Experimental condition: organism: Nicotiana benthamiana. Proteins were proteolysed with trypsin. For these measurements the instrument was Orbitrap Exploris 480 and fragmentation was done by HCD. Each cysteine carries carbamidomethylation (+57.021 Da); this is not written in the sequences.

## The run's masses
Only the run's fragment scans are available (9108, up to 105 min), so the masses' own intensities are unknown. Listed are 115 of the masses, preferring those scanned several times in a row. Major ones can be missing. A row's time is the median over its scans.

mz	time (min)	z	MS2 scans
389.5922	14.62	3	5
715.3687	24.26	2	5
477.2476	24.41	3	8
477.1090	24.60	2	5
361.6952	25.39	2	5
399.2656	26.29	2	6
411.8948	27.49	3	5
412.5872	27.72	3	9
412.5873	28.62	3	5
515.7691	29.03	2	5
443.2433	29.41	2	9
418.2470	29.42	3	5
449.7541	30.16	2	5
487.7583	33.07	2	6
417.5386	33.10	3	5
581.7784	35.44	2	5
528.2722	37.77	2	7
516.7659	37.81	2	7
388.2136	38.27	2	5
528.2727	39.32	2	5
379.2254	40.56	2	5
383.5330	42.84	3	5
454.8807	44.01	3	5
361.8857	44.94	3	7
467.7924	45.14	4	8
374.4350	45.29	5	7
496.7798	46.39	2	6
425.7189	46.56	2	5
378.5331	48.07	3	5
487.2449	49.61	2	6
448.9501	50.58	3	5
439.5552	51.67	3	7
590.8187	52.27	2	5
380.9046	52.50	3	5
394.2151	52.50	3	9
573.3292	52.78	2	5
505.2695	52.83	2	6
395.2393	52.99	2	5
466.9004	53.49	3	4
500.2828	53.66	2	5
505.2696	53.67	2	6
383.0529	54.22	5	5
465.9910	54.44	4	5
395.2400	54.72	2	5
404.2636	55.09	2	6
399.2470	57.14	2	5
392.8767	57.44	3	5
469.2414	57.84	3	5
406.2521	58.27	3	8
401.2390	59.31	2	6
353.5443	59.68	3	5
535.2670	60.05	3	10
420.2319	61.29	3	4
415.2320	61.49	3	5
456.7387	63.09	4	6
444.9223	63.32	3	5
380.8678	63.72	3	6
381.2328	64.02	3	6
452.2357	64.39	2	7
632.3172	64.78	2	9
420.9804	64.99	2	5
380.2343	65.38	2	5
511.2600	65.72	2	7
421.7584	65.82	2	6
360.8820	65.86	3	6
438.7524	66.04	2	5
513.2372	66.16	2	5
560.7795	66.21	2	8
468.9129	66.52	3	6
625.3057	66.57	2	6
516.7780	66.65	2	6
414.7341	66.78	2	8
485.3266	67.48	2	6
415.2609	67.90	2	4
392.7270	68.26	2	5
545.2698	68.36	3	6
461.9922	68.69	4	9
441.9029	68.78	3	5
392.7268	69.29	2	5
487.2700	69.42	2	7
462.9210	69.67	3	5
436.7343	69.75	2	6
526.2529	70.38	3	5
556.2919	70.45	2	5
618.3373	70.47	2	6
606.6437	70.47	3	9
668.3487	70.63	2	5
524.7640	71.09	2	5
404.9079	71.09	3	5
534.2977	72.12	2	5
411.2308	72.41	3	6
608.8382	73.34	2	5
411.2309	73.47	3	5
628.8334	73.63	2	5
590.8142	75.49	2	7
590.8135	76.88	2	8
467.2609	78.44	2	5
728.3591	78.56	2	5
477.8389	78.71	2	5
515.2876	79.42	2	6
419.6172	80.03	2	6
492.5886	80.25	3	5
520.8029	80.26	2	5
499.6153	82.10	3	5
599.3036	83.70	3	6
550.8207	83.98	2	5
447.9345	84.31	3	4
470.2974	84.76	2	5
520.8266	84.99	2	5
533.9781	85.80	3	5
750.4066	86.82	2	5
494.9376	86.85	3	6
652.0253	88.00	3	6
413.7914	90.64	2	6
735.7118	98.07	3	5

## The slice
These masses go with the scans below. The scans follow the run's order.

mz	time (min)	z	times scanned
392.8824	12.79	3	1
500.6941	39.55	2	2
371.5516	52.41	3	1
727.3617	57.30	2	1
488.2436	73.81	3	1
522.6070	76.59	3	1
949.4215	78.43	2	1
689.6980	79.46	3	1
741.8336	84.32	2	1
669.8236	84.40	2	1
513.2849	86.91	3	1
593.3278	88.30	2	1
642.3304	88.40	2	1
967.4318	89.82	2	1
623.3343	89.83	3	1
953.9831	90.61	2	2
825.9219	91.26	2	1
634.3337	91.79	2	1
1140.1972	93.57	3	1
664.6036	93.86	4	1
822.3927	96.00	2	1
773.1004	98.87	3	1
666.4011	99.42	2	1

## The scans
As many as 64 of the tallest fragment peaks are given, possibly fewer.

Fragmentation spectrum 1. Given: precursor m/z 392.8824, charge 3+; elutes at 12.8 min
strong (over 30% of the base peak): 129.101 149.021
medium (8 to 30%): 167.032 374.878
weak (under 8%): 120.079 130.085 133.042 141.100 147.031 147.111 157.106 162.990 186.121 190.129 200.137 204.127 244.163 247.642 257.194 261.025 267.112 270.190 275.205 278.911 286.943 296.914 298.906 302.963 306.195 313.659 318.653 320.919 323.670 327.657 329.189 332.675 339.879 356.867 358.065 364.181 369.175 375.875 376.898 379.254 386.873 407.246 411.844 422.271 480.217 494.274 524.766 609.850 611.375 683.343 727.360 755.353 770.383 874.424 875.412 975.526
Proposed peptide: RLHSCTFKK (confidence 0.99)
Ion assignments: 120.079 = immonium F, 129.101 = y_1-H2O, 130.085 = y_1-NH3, 133.042 = immonium C(cam), 147.111 = y_1, 204.127 = b_3²⁺, 247.642 = b_4²⁺, 257.194 = y_2-H2O, 270.190 = b_2, 275.205 = y_2, 318.653 = b_5-H2O²⁺, 327.657 = b_5²⁺, 369.175 = b_6-H2O²⁺, 379.254 = a_3, 386.873 = parent-H2O³⁺, 407.246 = b_3, 422.271 = y_3, 494.274 = b_4, 683.343 = y_5, 727.360 = a_6, 755.353 = b_6, 770.383 = y_6

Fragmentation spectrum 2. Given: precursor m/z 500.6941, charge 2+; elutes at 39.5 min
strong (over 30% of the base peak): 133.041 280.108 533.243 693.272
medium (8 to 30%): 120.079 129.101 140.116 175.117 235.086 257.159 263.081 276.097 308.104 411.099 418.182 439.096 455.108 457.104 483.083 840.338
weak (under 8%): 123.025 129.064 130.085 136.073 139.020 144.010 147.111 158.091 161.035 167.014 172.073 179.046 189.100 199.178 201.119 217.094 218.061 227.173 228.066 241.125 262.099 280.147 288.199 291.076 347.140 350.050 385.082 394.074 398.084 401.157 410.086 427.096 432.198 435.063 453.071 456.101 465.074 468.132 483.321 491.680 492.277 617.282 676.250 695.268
Proposed peptide: CFCTRPC (confidence 0.99)
Ion assignments: 120.079 = immonium F, 133.041 = a_1, 161.035 = y_1-H2O, 179.046 = y_1, 276.097 = y_2, 280.108 = a_2, 308.104 = b_2, 347.140 = y_5²⁺, 418.182 = int. CTR, 432.198 = y_3, 468.132 = b_3, 491.680 = parent-H2O²⁺, 533.243 = y_4, 676.250 = y_5-NH3, 693.272 = y_5, 840.338 = y_6

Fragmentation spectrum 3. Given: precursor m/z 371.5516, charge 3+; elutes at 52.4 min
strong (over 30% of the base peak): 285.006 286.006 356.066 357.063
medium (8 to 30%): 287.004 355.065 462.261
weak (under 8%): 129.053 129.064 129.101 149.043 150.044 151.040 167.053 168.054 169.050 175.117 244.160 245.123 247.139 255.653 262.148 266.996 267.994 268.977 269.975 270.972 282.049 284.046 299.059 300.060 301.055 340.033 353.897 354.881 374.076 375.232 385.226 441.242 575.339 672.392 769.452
Proposed peptide: TNKPPLSLSR (confidence 0.90)
Ion assignments: 175.117 = y_1, 245.123 = y_2-NH3, 262.148 = y_2, 375.232 = y_3, 385.226 = y_7²⁺, 441.242 = b_4, 462.261 = y_4, 575.339 = y_5, 672.392 = y_6, 769.452 = y_7

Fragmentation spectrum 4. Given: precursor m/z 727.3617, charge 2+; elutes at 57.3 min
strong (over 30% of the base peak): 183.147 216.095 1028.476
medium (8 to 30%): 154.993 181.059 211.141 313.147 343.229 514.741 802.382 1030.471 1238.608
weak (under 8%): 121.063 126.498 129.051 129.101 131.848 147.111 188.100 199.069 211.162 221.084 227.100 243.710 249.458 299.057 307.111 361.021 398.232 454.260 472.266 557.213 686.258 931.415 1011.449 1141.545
Proposed peptide: SQPIPETNDEPVK (confidence 0.99)
Ion assignments: 129.101 = y_1-H2O, 147.111 = y_1, 183.147 = int. PI-CO, 188.100 = a_2, 199.069 = b_2-NH3, 211.141 = int. PI, 216.095 = b_2, 227.100 = int. PE, 313.147 = b_3, 343.229 = y_3, 454.260 = y_4-H2O, 472.266 = y_4, 514.741 = y_9²⁺, 557.213 = int. PETND, 686.258 = int. PETNDE, 802.382 = y_7, 931.415 = y_8, 1011.449 = y_9-NH3, 1028.476 = y_9, 1238.608 = y_11

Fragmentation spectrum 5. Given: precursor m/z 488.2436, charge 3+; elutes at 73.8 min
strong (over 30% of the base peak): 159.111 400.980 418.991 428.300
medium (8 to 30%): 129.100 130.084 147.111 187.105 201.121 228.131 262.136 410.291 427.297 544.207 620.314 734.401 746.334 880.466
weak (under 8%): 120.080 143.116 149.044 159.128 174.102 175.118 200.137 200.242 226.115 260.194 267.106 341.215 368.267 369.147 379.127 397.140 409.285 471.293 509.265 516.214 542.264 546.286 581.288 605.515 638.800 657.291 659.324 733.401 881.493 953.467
Proposed peptide: SVDGSHFITGSLDK (confidence 0.99)
Ion assignments: 120.080 = immonium F, 129.100 = y_1-H2O, 130.084 = y_1-NH3, 147.111 = y_1, 159.111 = a_2, 187.105 = b_2, 262.136 = y_2, 397.140 = int. DGSH, 509.265 = y_9²⁺, 581.288 = y_11²⁺, 620.314 = y_6, 638.800 = y_12²⁺, 733.401 = y_7, 880.466 = y_8

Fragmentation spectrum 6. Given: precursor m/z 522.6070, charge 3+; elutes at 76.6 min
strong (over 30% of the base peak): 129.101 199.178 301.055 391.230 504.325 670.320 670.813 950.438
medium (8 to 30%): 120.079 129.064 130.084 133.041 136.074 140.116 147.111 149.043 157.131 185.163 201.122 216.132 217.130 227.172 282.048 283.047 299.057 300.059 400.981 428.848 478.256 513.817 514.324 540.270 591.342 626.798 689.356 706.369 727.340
Proposed peptide: LLSSSKDEDISPFK (confidence 0.99)
Ion assignments: 120.079 = immonium F, 129.101 = y_1-H2O, 130.084 = y_1-NH3, 147.111 = y_1, 199.178 = a_2, 201.122 = int. LS, 216.132 = int. SK, 227.172 = b_2, 391.230 = y_3, 478.256 = y_4, 591.342 = y_5, 626.798 = y_11²⁺, 670.320 = y_12²⁺, 706.369 = y_6, 950.438 = y_8

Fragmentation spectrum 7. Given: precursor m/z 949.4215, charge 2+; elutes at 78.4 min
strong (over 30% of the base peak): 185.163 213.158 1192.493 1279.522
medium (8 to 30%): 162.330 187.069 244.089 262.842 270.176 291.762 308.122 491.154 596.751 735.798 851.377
Proposed peptide: VLGEGYSPEDEEDMSIK (confidence 0.90)
Ion assignments: 185.163 = a_2, 187.069 = int. GE, 213.158 = b_2, 244.089 = int. GEG, 270.176 = b_3, 308.122 = int. GYS, 596.751 = y_10²⁺, 851.377 = y_7, 1192.493 = y_10, 1279.522 = y_11

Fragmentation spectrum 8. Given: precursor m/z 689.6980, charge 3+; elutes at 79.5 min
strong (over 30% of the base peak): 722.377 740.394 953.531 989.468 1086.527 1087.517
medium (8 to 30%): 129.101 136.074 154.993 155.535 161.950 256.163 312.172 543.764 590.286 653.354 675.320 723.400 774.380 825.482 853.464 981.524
Proposed peptide: GGRPTLASIQPGGTVSFEHR (confidence 0.90)
Ion assignments: 312.172 = y_2, 543.764 = y_10²⁺, 675.320 = y_5, 722.377 = b_8-H2O, 740.394 = b_8, 774.380 = y_6, 981.524 = b_10, 989.468 = y_9, 1086.527 = y_10

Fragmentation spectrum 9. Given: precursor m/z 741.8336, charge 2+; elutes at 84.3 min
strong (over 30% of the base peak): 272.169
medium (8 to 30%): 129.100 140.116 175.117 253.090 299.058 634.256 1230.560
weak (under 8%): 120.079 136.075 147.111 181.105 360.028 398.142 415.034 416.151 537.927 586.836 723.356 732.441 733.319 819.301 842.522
Proposed peptide: HDYAFVEFSDPR (confidence 0.99)
Ion assignments: 120.079 = immonium F, 136.075 = immonium Y, 175.117 = y_1, 253.090 = b_2, 272.169 = y_2, 398.142 = b_3-H2O, 416.151 = b_3, 634.256 = b_5, 733.319 = b_6, 1230.560 = y_10

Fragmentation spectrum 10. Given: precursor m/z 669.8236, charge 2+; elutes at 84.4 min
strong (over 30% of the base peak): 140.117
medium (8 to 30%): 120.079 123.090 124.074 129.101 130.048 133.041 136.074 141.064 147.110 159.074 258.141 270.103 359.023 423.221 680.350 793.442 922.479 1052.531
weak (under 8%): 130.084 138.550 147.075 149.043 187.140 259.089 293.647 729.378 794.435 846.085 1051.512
Proposed peptide: ASEEELSAVFEK (confidence 0.99)
Ion assignments: 120.079 = immonium F, 129.101 = y_1-H2O, 130.084 = y_1-NH3, 141.064 = b_2-H2O, 147.110 = y_1, 159.074 = b_2, 258.141 = y_2-H2O, 270.103 = b_3-H2O, 423.221 = y_3, 680.350 = y_6, 793.442 = y_7, 922.479 = y_8, 1051.512 = y_9

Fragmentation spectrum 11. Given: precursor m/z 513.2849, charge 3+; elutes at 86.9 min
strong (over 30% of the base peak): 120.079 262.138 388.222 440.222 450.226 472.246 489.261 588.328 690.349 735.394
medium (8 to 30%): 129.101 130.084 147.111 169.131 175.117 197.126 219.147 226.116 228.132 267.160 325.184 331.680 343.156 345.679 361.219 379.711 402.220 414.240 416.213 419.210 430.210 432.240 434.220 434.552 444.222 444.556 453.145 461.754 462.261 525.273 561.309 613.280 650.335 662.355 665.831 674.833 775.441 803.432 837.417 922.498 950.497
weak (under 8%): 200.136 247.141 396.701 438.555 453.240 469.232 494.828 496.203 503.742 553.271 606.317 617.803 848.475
Proposed peptide: RKEFEIFVGGLDK (confidence 0.99)
Ion assignments: 120.079 = immonium F, 129.101 = y_1-H2O, 130.084 = y_1-NH3, 147.111 = y_1, 219.147 = int. FV-CO, 228.132 = int. GGL, 247.141 = int. FV, 262.138 = y_2, 343.156 = int. GGLD, 345.679 = b_5²⁺, 402.220 = b_6²⁺, 414.240 = b_3, 432.240 = y_4, 489.261 = y_5, 561.309 = b_4, 588.328 = y_6, 662.355 = a_5, 690.349 = b_5, 735.394 = y_7, 775.441 = a_6, 803.432 = b_6, 848.475 = y_8, 922.498 = a_7, 950.497 = b_7

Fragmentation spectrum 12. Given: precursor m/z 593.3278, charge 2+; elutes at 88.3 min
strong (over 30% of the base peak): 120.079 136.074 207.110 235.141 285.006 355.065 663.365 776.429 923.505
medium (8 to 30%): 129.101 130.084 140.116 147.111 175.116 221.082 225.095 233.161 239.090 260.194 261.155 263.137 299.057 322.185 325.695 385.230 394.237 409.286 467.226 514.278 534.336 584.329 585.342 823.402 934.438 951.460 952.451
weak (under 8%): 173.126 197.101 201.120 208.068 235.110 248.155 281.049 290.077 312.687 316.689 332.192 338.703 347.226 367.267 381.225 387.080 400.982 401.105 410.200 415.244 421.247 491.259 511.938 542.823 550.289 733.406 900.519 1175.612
Proposed peptide: YVFLAASSSLK (confidence 0.99)
Ion assignments: 120.079 = immonium F, 129.101 = y_1-H2O, 130.084 = y_1-NH3, 136.074 = immonium Y, 147.111 = y_1, 235.141 = a_2, 260.194 = y_2, 261.155 = y_5²⁺, 263.137 = b_2, 332.192 = y_7²⁺, 347.226 = y_3, 410.200 = b_3, 584.329 = parent-H2O²⁺, 663.365 = y_7, 923.505 = y_9

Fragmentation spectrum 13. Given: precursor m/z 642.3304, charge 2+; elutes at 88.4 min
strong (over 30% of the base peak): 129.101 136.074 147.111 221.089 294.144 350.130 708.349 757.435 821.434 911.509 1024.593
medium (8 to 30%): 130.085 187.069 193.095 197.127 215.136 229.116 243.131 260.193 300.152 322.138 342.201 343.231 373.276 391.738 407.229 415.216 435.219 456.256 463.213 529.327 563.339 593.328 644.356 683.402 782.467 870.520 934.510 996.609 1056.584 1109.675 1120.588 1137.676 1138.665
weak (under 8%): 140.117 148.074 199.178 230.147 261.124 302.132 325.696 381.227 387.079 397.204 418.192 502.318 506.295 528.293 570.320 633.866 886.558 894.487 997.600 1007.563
Proposed peptide: YGEIIDSVIM[+15.9949]K (confidence 0.99)
Ion assignments: 129.101 = y_1-H2O, 130.085 = y_1-NH3, 136.074 = immonium Y, 147.111 = y_1, 187.069 = int. GE, 193.095 = a_2, 215.136 = int. EI-CO, 221.089 = b_2, 229.116 = int. ID, 230.147 = y_2-CH4SO, 243.131 = int. EI, 261.124 = int. IM[+15.9949], 294.144 = y_2, 300.152 = int. GEI, 302.132 = int. DSV, 322.138 = a_3, 342.201 = int. IID, 343.231 = y_3-CH4SO, 350.130 = b_3, 407.229 = y_3, 415.216 = int. IDSV, 435.219 = a_4, 463.213 = b_4, 506.295 = y_4, 529.327 = y_5-CH4SO, 593.328 = y_5, 644.356 = y_6-CH4SO, 708.349 = y_6, 757.435 = y_7-CH4SO, 821.434 = y_7, 870.520 = y_8-CH4SO, 934.510 = y_8, 1056.584 = y_10-CH4SO, 1120.588 = y_10

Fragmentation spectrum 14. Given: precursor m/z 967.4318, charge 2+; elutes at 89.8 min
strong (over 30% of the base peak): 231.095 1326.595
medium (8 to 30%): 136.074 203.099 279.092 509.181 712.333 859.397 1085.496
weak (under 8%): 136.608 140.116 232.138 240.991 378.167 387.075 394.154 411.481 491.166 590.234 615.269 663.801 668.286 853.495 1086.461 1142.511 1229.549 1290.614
Proposed peptide: TEYDVPSGPEFPGYYGR (confidence 0.99)
Ion assignments: 136.074 = immonium Y, 203.099 = a_2, 231.095 = b_2, 232.138 = y_2, 279.092 = int. YD, 394.154 = b_3, 491.166 = b_4-H2O, 509.181 = b_4, 590.234 = b_5-H2O, 615.269 = int. PSGPEF, 663.801 = y_12²⁺, 712.333 = y_6, 859.397 = y_7, 1085.496 = y_9, 1142.511 = y_10, 1229.549 = y_11, 1326.595 = y_12

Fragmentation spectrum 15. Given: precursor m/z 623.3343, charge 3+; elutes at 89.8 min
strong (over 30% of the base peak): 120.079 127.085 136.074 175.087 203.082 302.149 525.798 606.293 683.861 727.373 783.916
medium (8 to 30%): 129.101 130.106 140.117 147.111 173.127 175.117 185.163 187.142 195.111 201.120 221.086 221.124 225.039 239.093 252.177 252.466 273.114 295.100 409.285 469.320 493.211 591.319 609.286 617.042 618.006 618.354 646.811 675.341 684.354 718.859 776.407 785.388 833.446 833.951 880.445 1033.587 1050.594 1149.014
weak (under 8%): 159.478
Proposed peptide: AMVLSGQMPVESLPRPR (confidence 0.90)
Ion assignments: 173.127 = int. LS-CO, 175.087 = a_2, 175.117 = y_1, 201.120 = int. LS, 203.082 = b_2, 273.114 = int. SGQ, 302.149 = b_3, 525.798 = y_9²⁺, 591.319 = y_10²⁺, 675.341 = y_12-NH3²⁺, 683.861 = y_12²⁺, 718.859 = y_13-NH3²⁺, 727.373 = y_13²⁺, 783.916 = y_14²⁺, 833.446 = y_15²⁺, 833.951 = y_15²⁺ M+1, 1050.594 = y_9

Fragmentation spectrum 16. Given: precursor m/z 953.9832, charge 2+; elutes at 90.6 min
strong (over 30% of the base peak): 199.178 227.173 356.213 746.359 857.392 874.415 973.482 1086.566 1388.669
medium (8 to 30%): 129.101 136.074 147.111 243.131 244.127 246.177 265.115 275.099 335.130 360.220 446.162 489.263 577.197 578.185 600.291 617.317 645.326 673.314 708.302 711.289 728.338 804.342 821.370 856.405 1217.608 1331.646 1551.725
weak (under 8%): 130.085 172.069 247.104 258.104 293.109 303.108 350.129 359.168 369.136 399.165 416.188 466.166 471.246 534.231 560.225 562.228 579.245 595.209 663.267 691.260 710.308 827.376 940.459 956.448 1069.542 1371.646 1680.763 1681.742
Proposed peptide: LLEYGNMLVQEQENVK (confidence 0.99)
Ion assignments: 129.101 = y_1-H2O, 130.085 = y_1-NH3, 136.074 = immonium Y, 147.111 = y_1, 172.069 = int. GN, 199.178 = a_2, 227.173 = b_2, 243.131 = int. LE, 246.177 = y_2, 258.104 = int. QE, 265.115 = int. EY-CO, 275.099 = int. EY-H2O, 293.109 = int. EY, 303.108 = int. GNM, 335.130 = int. YGN, 350.129 = int. EYG, 356.213 = b_3, 359.168 = int. NML, 360.220 = y_3, 416.188 = int. GNML, 466.166 = int. YGNM, 471.246 = y_4-H2O, 489.263 = y_4, 600.291 = y_5-NH3, 617.317 = y_5, 673.314 = b_6-NH3, 746.359 = y_6, 804.342 = b_7-NH3, 821.370 = b_7, 856.405 = y_7-H2O, 857.392 = y_7-NH3, 874.415 = y_7, 956.448 = y_8-NH3, 973.482 = y_8, 1069.542 = y_9-NH3, 1086.566 = y_9, 1217.608 = y_10, 1331.646 = y_11, 1371.646 = y_12-NH3, 1388.669 = y_12, 1551.725 = y_13, 1680.763 = y_14

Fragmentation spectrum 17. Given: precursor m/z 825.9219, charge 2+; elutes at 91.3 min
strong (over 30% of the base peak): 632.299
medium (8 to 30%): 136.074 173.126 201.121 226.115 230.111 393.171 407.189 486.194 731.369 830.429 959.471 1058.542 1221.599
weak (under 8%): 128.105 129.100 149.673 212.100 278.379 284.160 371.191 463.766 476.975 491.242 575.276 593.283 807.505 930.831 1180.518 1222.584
Proposed peptide: SITQYVEVVPQMEK (confidence 0.99)
Ion assignments: 129.100 = y_1-H2O, 136.074 = immonium Y, 173.126 = a_2, 201.121 = b_2, 212.100 = int. TQ-H2O, 226.115 = int. PQ, 230.111 = int. TQ, 284.160 = b_3-H2O, 393.171 = int. TQY, 407.189 = y_3, 486.194 = int. PQME, 491.242 = int. YVEV, 575.276 = b_5-H2O, 593.283 = b_5, 632.299 = y_5, 731.369 = y_6, 830.429 = y_7, 959.471 = y_8, 1058.542 = y_9, 1221.599 = y_10

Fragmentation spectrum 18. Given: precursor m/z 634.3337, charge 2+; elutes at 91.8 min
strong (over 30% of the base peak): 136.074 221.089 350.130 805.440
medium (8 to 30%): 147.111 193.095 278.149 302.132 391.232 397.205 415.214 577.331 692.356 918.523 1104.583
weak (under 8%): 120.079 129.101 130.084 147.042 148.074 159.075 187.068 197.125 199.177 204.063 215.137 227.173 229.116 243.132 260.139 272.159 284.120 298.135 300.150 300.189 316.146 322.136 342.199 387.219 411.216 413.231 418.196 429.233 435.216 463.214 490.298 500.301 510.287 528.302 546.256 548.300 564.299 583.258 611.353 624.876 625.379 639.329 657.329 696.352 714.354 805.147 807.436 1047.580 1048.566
Relative to scan 13, this peptide measures about 15.99 Da lighter. Shared peaks include that scan's b_2, b_3, b_4 and y_1. Moved by the same mass: that scan's y_2 to 278.149, y_3 to 391.232, y_4 to 490.298, y_5 to 577.331, y_6 to 692.356.
Proposed peptide: YGEIIDSVIMK (confidence 0.99)
Ion assignments: 129.101 = y_1-H2O, 130.084 = y_1-NH3, 136.074 = immonium Y, 147.111 = y_1, 159.075 = int. GE-CO, 187.068 = int. GE, 193.095 = a_2, 199.177 = int. II-CO, 215.137 = int. EI-CO, 221.089 = b_2, 227.173 = int. II, 229.116 = int. ID, 243.132 = int. EI, 260.139 = y_2-H2O, 278.149 = y_2, 284.120 = int. DSV-H2O, 298.135 = int. IDS-H2O, 300.150 = int. GEI, 300.189 = int. SVI, 302.132 = int. DSV, 316.146 = int. IDS, 322.136 = a_3, 342.199 = int. IID, 350.130 = b_3, 391.232 = y_3, 413.231 = int. GEII, 415.214 = int. IDSV, 435.216 = a_4, 463.214 = b_4, 490.298 = y_4, 577.331 = y_5, 692.356 = y_6, 805.440 = y_7, 918.523 = y_8, 1104.583 = y_10

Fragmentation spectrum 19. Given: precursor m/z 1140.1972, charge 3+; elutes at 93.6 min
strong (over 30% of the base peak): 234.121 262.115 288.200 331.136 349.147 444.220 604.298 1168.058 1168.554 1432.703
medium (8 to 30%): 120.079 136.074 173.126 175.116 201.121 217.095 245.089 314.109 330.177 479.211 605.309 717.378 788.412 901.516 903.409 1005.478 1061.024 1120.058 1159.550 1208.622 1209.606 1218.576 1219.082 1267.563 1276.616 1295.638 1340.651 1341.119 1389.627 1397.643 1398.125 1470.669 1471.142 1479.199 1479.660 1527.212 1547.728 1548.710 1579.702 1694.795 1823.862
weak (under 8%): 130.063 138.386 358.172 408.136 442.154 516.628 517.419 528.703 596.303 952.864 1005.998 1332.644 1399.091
Proposed peptide: NFSLYDENTPTQSVQFDHSGSYLALGGSDIR (confidence 0.99)
Ion assignments: 120.079 = immonium F, 136.074 = immonium Y, 173.126 = int. SL-CO, 175.116 = y_1, 201.121 = int. SL, 234.121 = a_2, 245.089 = b_2-NH3, 262.115 = b_2, 288.200 = y_2, 331.136 = b_3-H2O, 349.147 = b_3, 408.136 = int. YDE, 444.220 = b_4-H2O, 479.211 = int. SLYD, 596.303 = y_12-NH3²⁺, 604.298 = y_6, 717.378 = y_7, 788.412 = y_8, 901.516 = y_9, 903.409 = y_17-NH3²⁺, 1159.550 = y_22-NH3²⁺, 1168.058 = y_22²⁺, 1168.554 = y_22²⁺ M+1, 1208.622 = y_12, 1218.576 = y_23²⁺, 1219.082 = y_23²⁺ M+1, 1295.638 = y_13, 1397.643 = y_26²⁺, 1432.703 = y_14, 1470.669 = y_27-NH3²⁺, 1527.212 = y_28-NH3²⁺, 1547.728 = y_15, 1579.702 = b_14-NH3, 1694.795 = y_16

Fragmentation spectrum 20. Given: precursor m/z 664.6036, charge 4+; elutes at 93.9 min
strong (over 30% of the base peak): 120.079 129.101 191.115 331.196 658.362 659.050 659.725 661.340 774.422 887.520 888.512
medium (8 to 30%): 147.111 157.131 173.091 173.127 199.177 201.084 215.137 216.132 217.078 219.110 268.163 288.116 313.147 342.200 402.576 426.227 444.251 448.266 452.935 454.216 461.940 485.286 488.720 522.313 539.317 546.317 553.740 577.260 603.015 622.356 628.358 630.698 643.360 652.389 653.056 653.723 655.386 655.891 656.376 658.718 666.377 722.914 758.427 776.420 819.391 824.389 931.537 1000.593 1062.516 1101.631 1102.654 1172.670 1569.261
Proposed peptide: AFSKFENTSEALSAATLLIDSKPSK (confidence 0.99)
Ion assignments: 120.079 = immonium F, 129.101 = y_1-H2O, 147.111 = y_1, 173.091 = int. AT, 191.115 = a_2, 201.084 = int. EA, 215.137 = int. TL, 216.132 = y_2-H2O, 217.078 = int. SE, 219.110 = b_2, 288.116 = int. SEA, 331.196 = y_3, 342.200 = int. LID, 444.251 = y_13³⁺, 454.216 = b_8-H2O²⁺, 546.317 = y_5, 622.356 = y_12²⁺, 661.340 = y_6, 774.422 = y_7, 819.391 = b_16-H2O²⁺, 824.389 = b_7, 887.520 = y_8, 1000.593 = y_9, 1101.631 = y_10, 1172.670 = y_11

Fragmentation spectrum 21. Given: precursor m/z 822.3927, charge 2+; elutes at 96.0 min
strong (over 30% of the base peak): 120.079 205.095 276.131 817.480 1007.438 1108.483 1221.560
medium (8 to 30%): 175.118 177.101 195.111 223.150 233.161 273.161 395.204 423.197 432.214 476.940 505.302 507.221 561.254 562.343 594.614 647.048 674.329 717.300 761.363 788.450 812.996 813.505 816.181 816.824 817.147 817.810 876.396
Proposed peptide: GFAFITMDSLEGAER (confidence 0.99)
Ion assignments: 120.079 = immonium F, 175.118 = y_1, 177.101 = a_2, 205.095 = b_2, 276.131 = b_3, 395.204 = a_4, 423.197 = b_4, 432.214 = y_4, 561.254 = y_5, 674.329 = y_6, 761.363 = y_7, 876.396 = y_8, 1007.438 = y_9, 1108.483 = y_10, 1221.560 = y_11

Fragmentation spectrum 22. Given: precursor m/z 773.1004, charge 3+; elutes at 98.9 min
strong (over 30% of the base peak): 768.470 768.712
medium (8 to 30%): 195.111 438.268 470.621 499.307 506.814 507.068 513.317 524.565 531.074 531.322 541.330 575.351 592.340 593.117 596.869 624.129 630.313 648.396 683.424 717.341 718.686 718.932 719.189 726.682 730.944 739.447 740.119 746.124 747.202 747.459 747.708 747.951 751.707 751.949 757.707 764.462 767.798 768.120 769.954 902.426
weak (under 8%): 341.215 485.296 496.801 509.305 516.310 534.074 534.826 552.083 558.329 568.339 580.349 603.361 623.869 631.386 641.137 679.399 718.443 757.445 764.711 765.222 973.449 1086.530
Proposed peptide: IVQPIPVGALATALANASPTEQR (confidence 0.85); alternatively another sequence or form (confidence 0.15)
Ion assignments: 341.215 = b_3, 438.268 = b_4, 630.313 = y_5, 648.396 = b_6, 717.341 = y_6, 747.459 = b_7, 902.426 = y_8, 973.449 = y_9, 1086.530 = y_10

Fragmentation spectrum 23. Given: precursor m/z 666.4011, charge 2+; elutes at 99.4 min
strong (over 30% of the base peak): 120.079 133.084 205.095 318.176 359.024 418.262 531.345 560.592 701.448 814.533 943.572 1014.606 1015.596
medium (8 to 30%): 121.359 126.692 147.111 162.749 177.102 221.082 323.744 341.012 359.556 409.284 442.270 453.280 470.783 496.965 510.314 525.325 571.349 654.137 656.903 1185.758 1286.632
Proposed peptide: FGLAELGIITGLK (confidence 0.99)
Ion assignments: 120.079 = immonium F, 147.111 = y_1, 177.102 = a_2, 205.095 = b_2, 318.176 = b_3, 418.262 = y_4, 531.345 = y_5, 701.448 = y_7, 814.533 = y_8, 943.572 = y_9, 1014.606 = y_10

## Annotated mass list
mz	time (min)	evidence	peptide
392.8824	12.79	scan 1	RLHSCTFKK
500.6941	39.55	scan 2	CFCTRPC
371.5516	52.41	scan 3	TNKPPLSLSR
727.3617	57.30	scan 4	SQPIPETNDEPVK
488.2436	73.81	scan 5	SVDGSHFITGSLDK
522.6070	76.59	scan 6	LLSSSKDEDISPFK
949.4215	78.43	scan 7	VLGEGYSPEDEEDMSIK
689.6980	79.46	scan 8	GGRPTLASIQPGGTVSFEHR
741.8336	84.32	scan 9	HDYAFVEFSDPR
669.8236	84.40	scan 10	ASEEELSAVFEK
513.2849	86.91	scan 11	RKEFEIFVGGLDK
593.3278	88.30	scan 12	YVFLAASSSLK
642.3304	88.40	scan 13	YGEIIDSVIM[+15.9949]K
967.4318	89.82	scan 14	TEYDVPSGPEFPGYYGR
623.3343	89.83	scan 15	AMVLSGQMPVESLPRPR
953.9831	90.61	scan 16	LLEYGNMLVQEQENVK
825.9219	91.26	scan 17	SITQYVEVVPQMEK
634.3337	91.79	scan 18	YGEIIDSVIMK
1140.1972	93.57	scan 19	NFSLYDENTPTQSVQFDHSGSYLALGGSDIR
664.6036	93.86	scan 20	AFSKFENTSEALSAATLLIDSKPSK
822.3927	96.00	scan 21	GFAFITMDSLEGAER
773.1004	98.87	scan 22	IVQPIPVGALATALANASPTEQR
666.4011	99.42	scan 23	FGLAELGIITGLK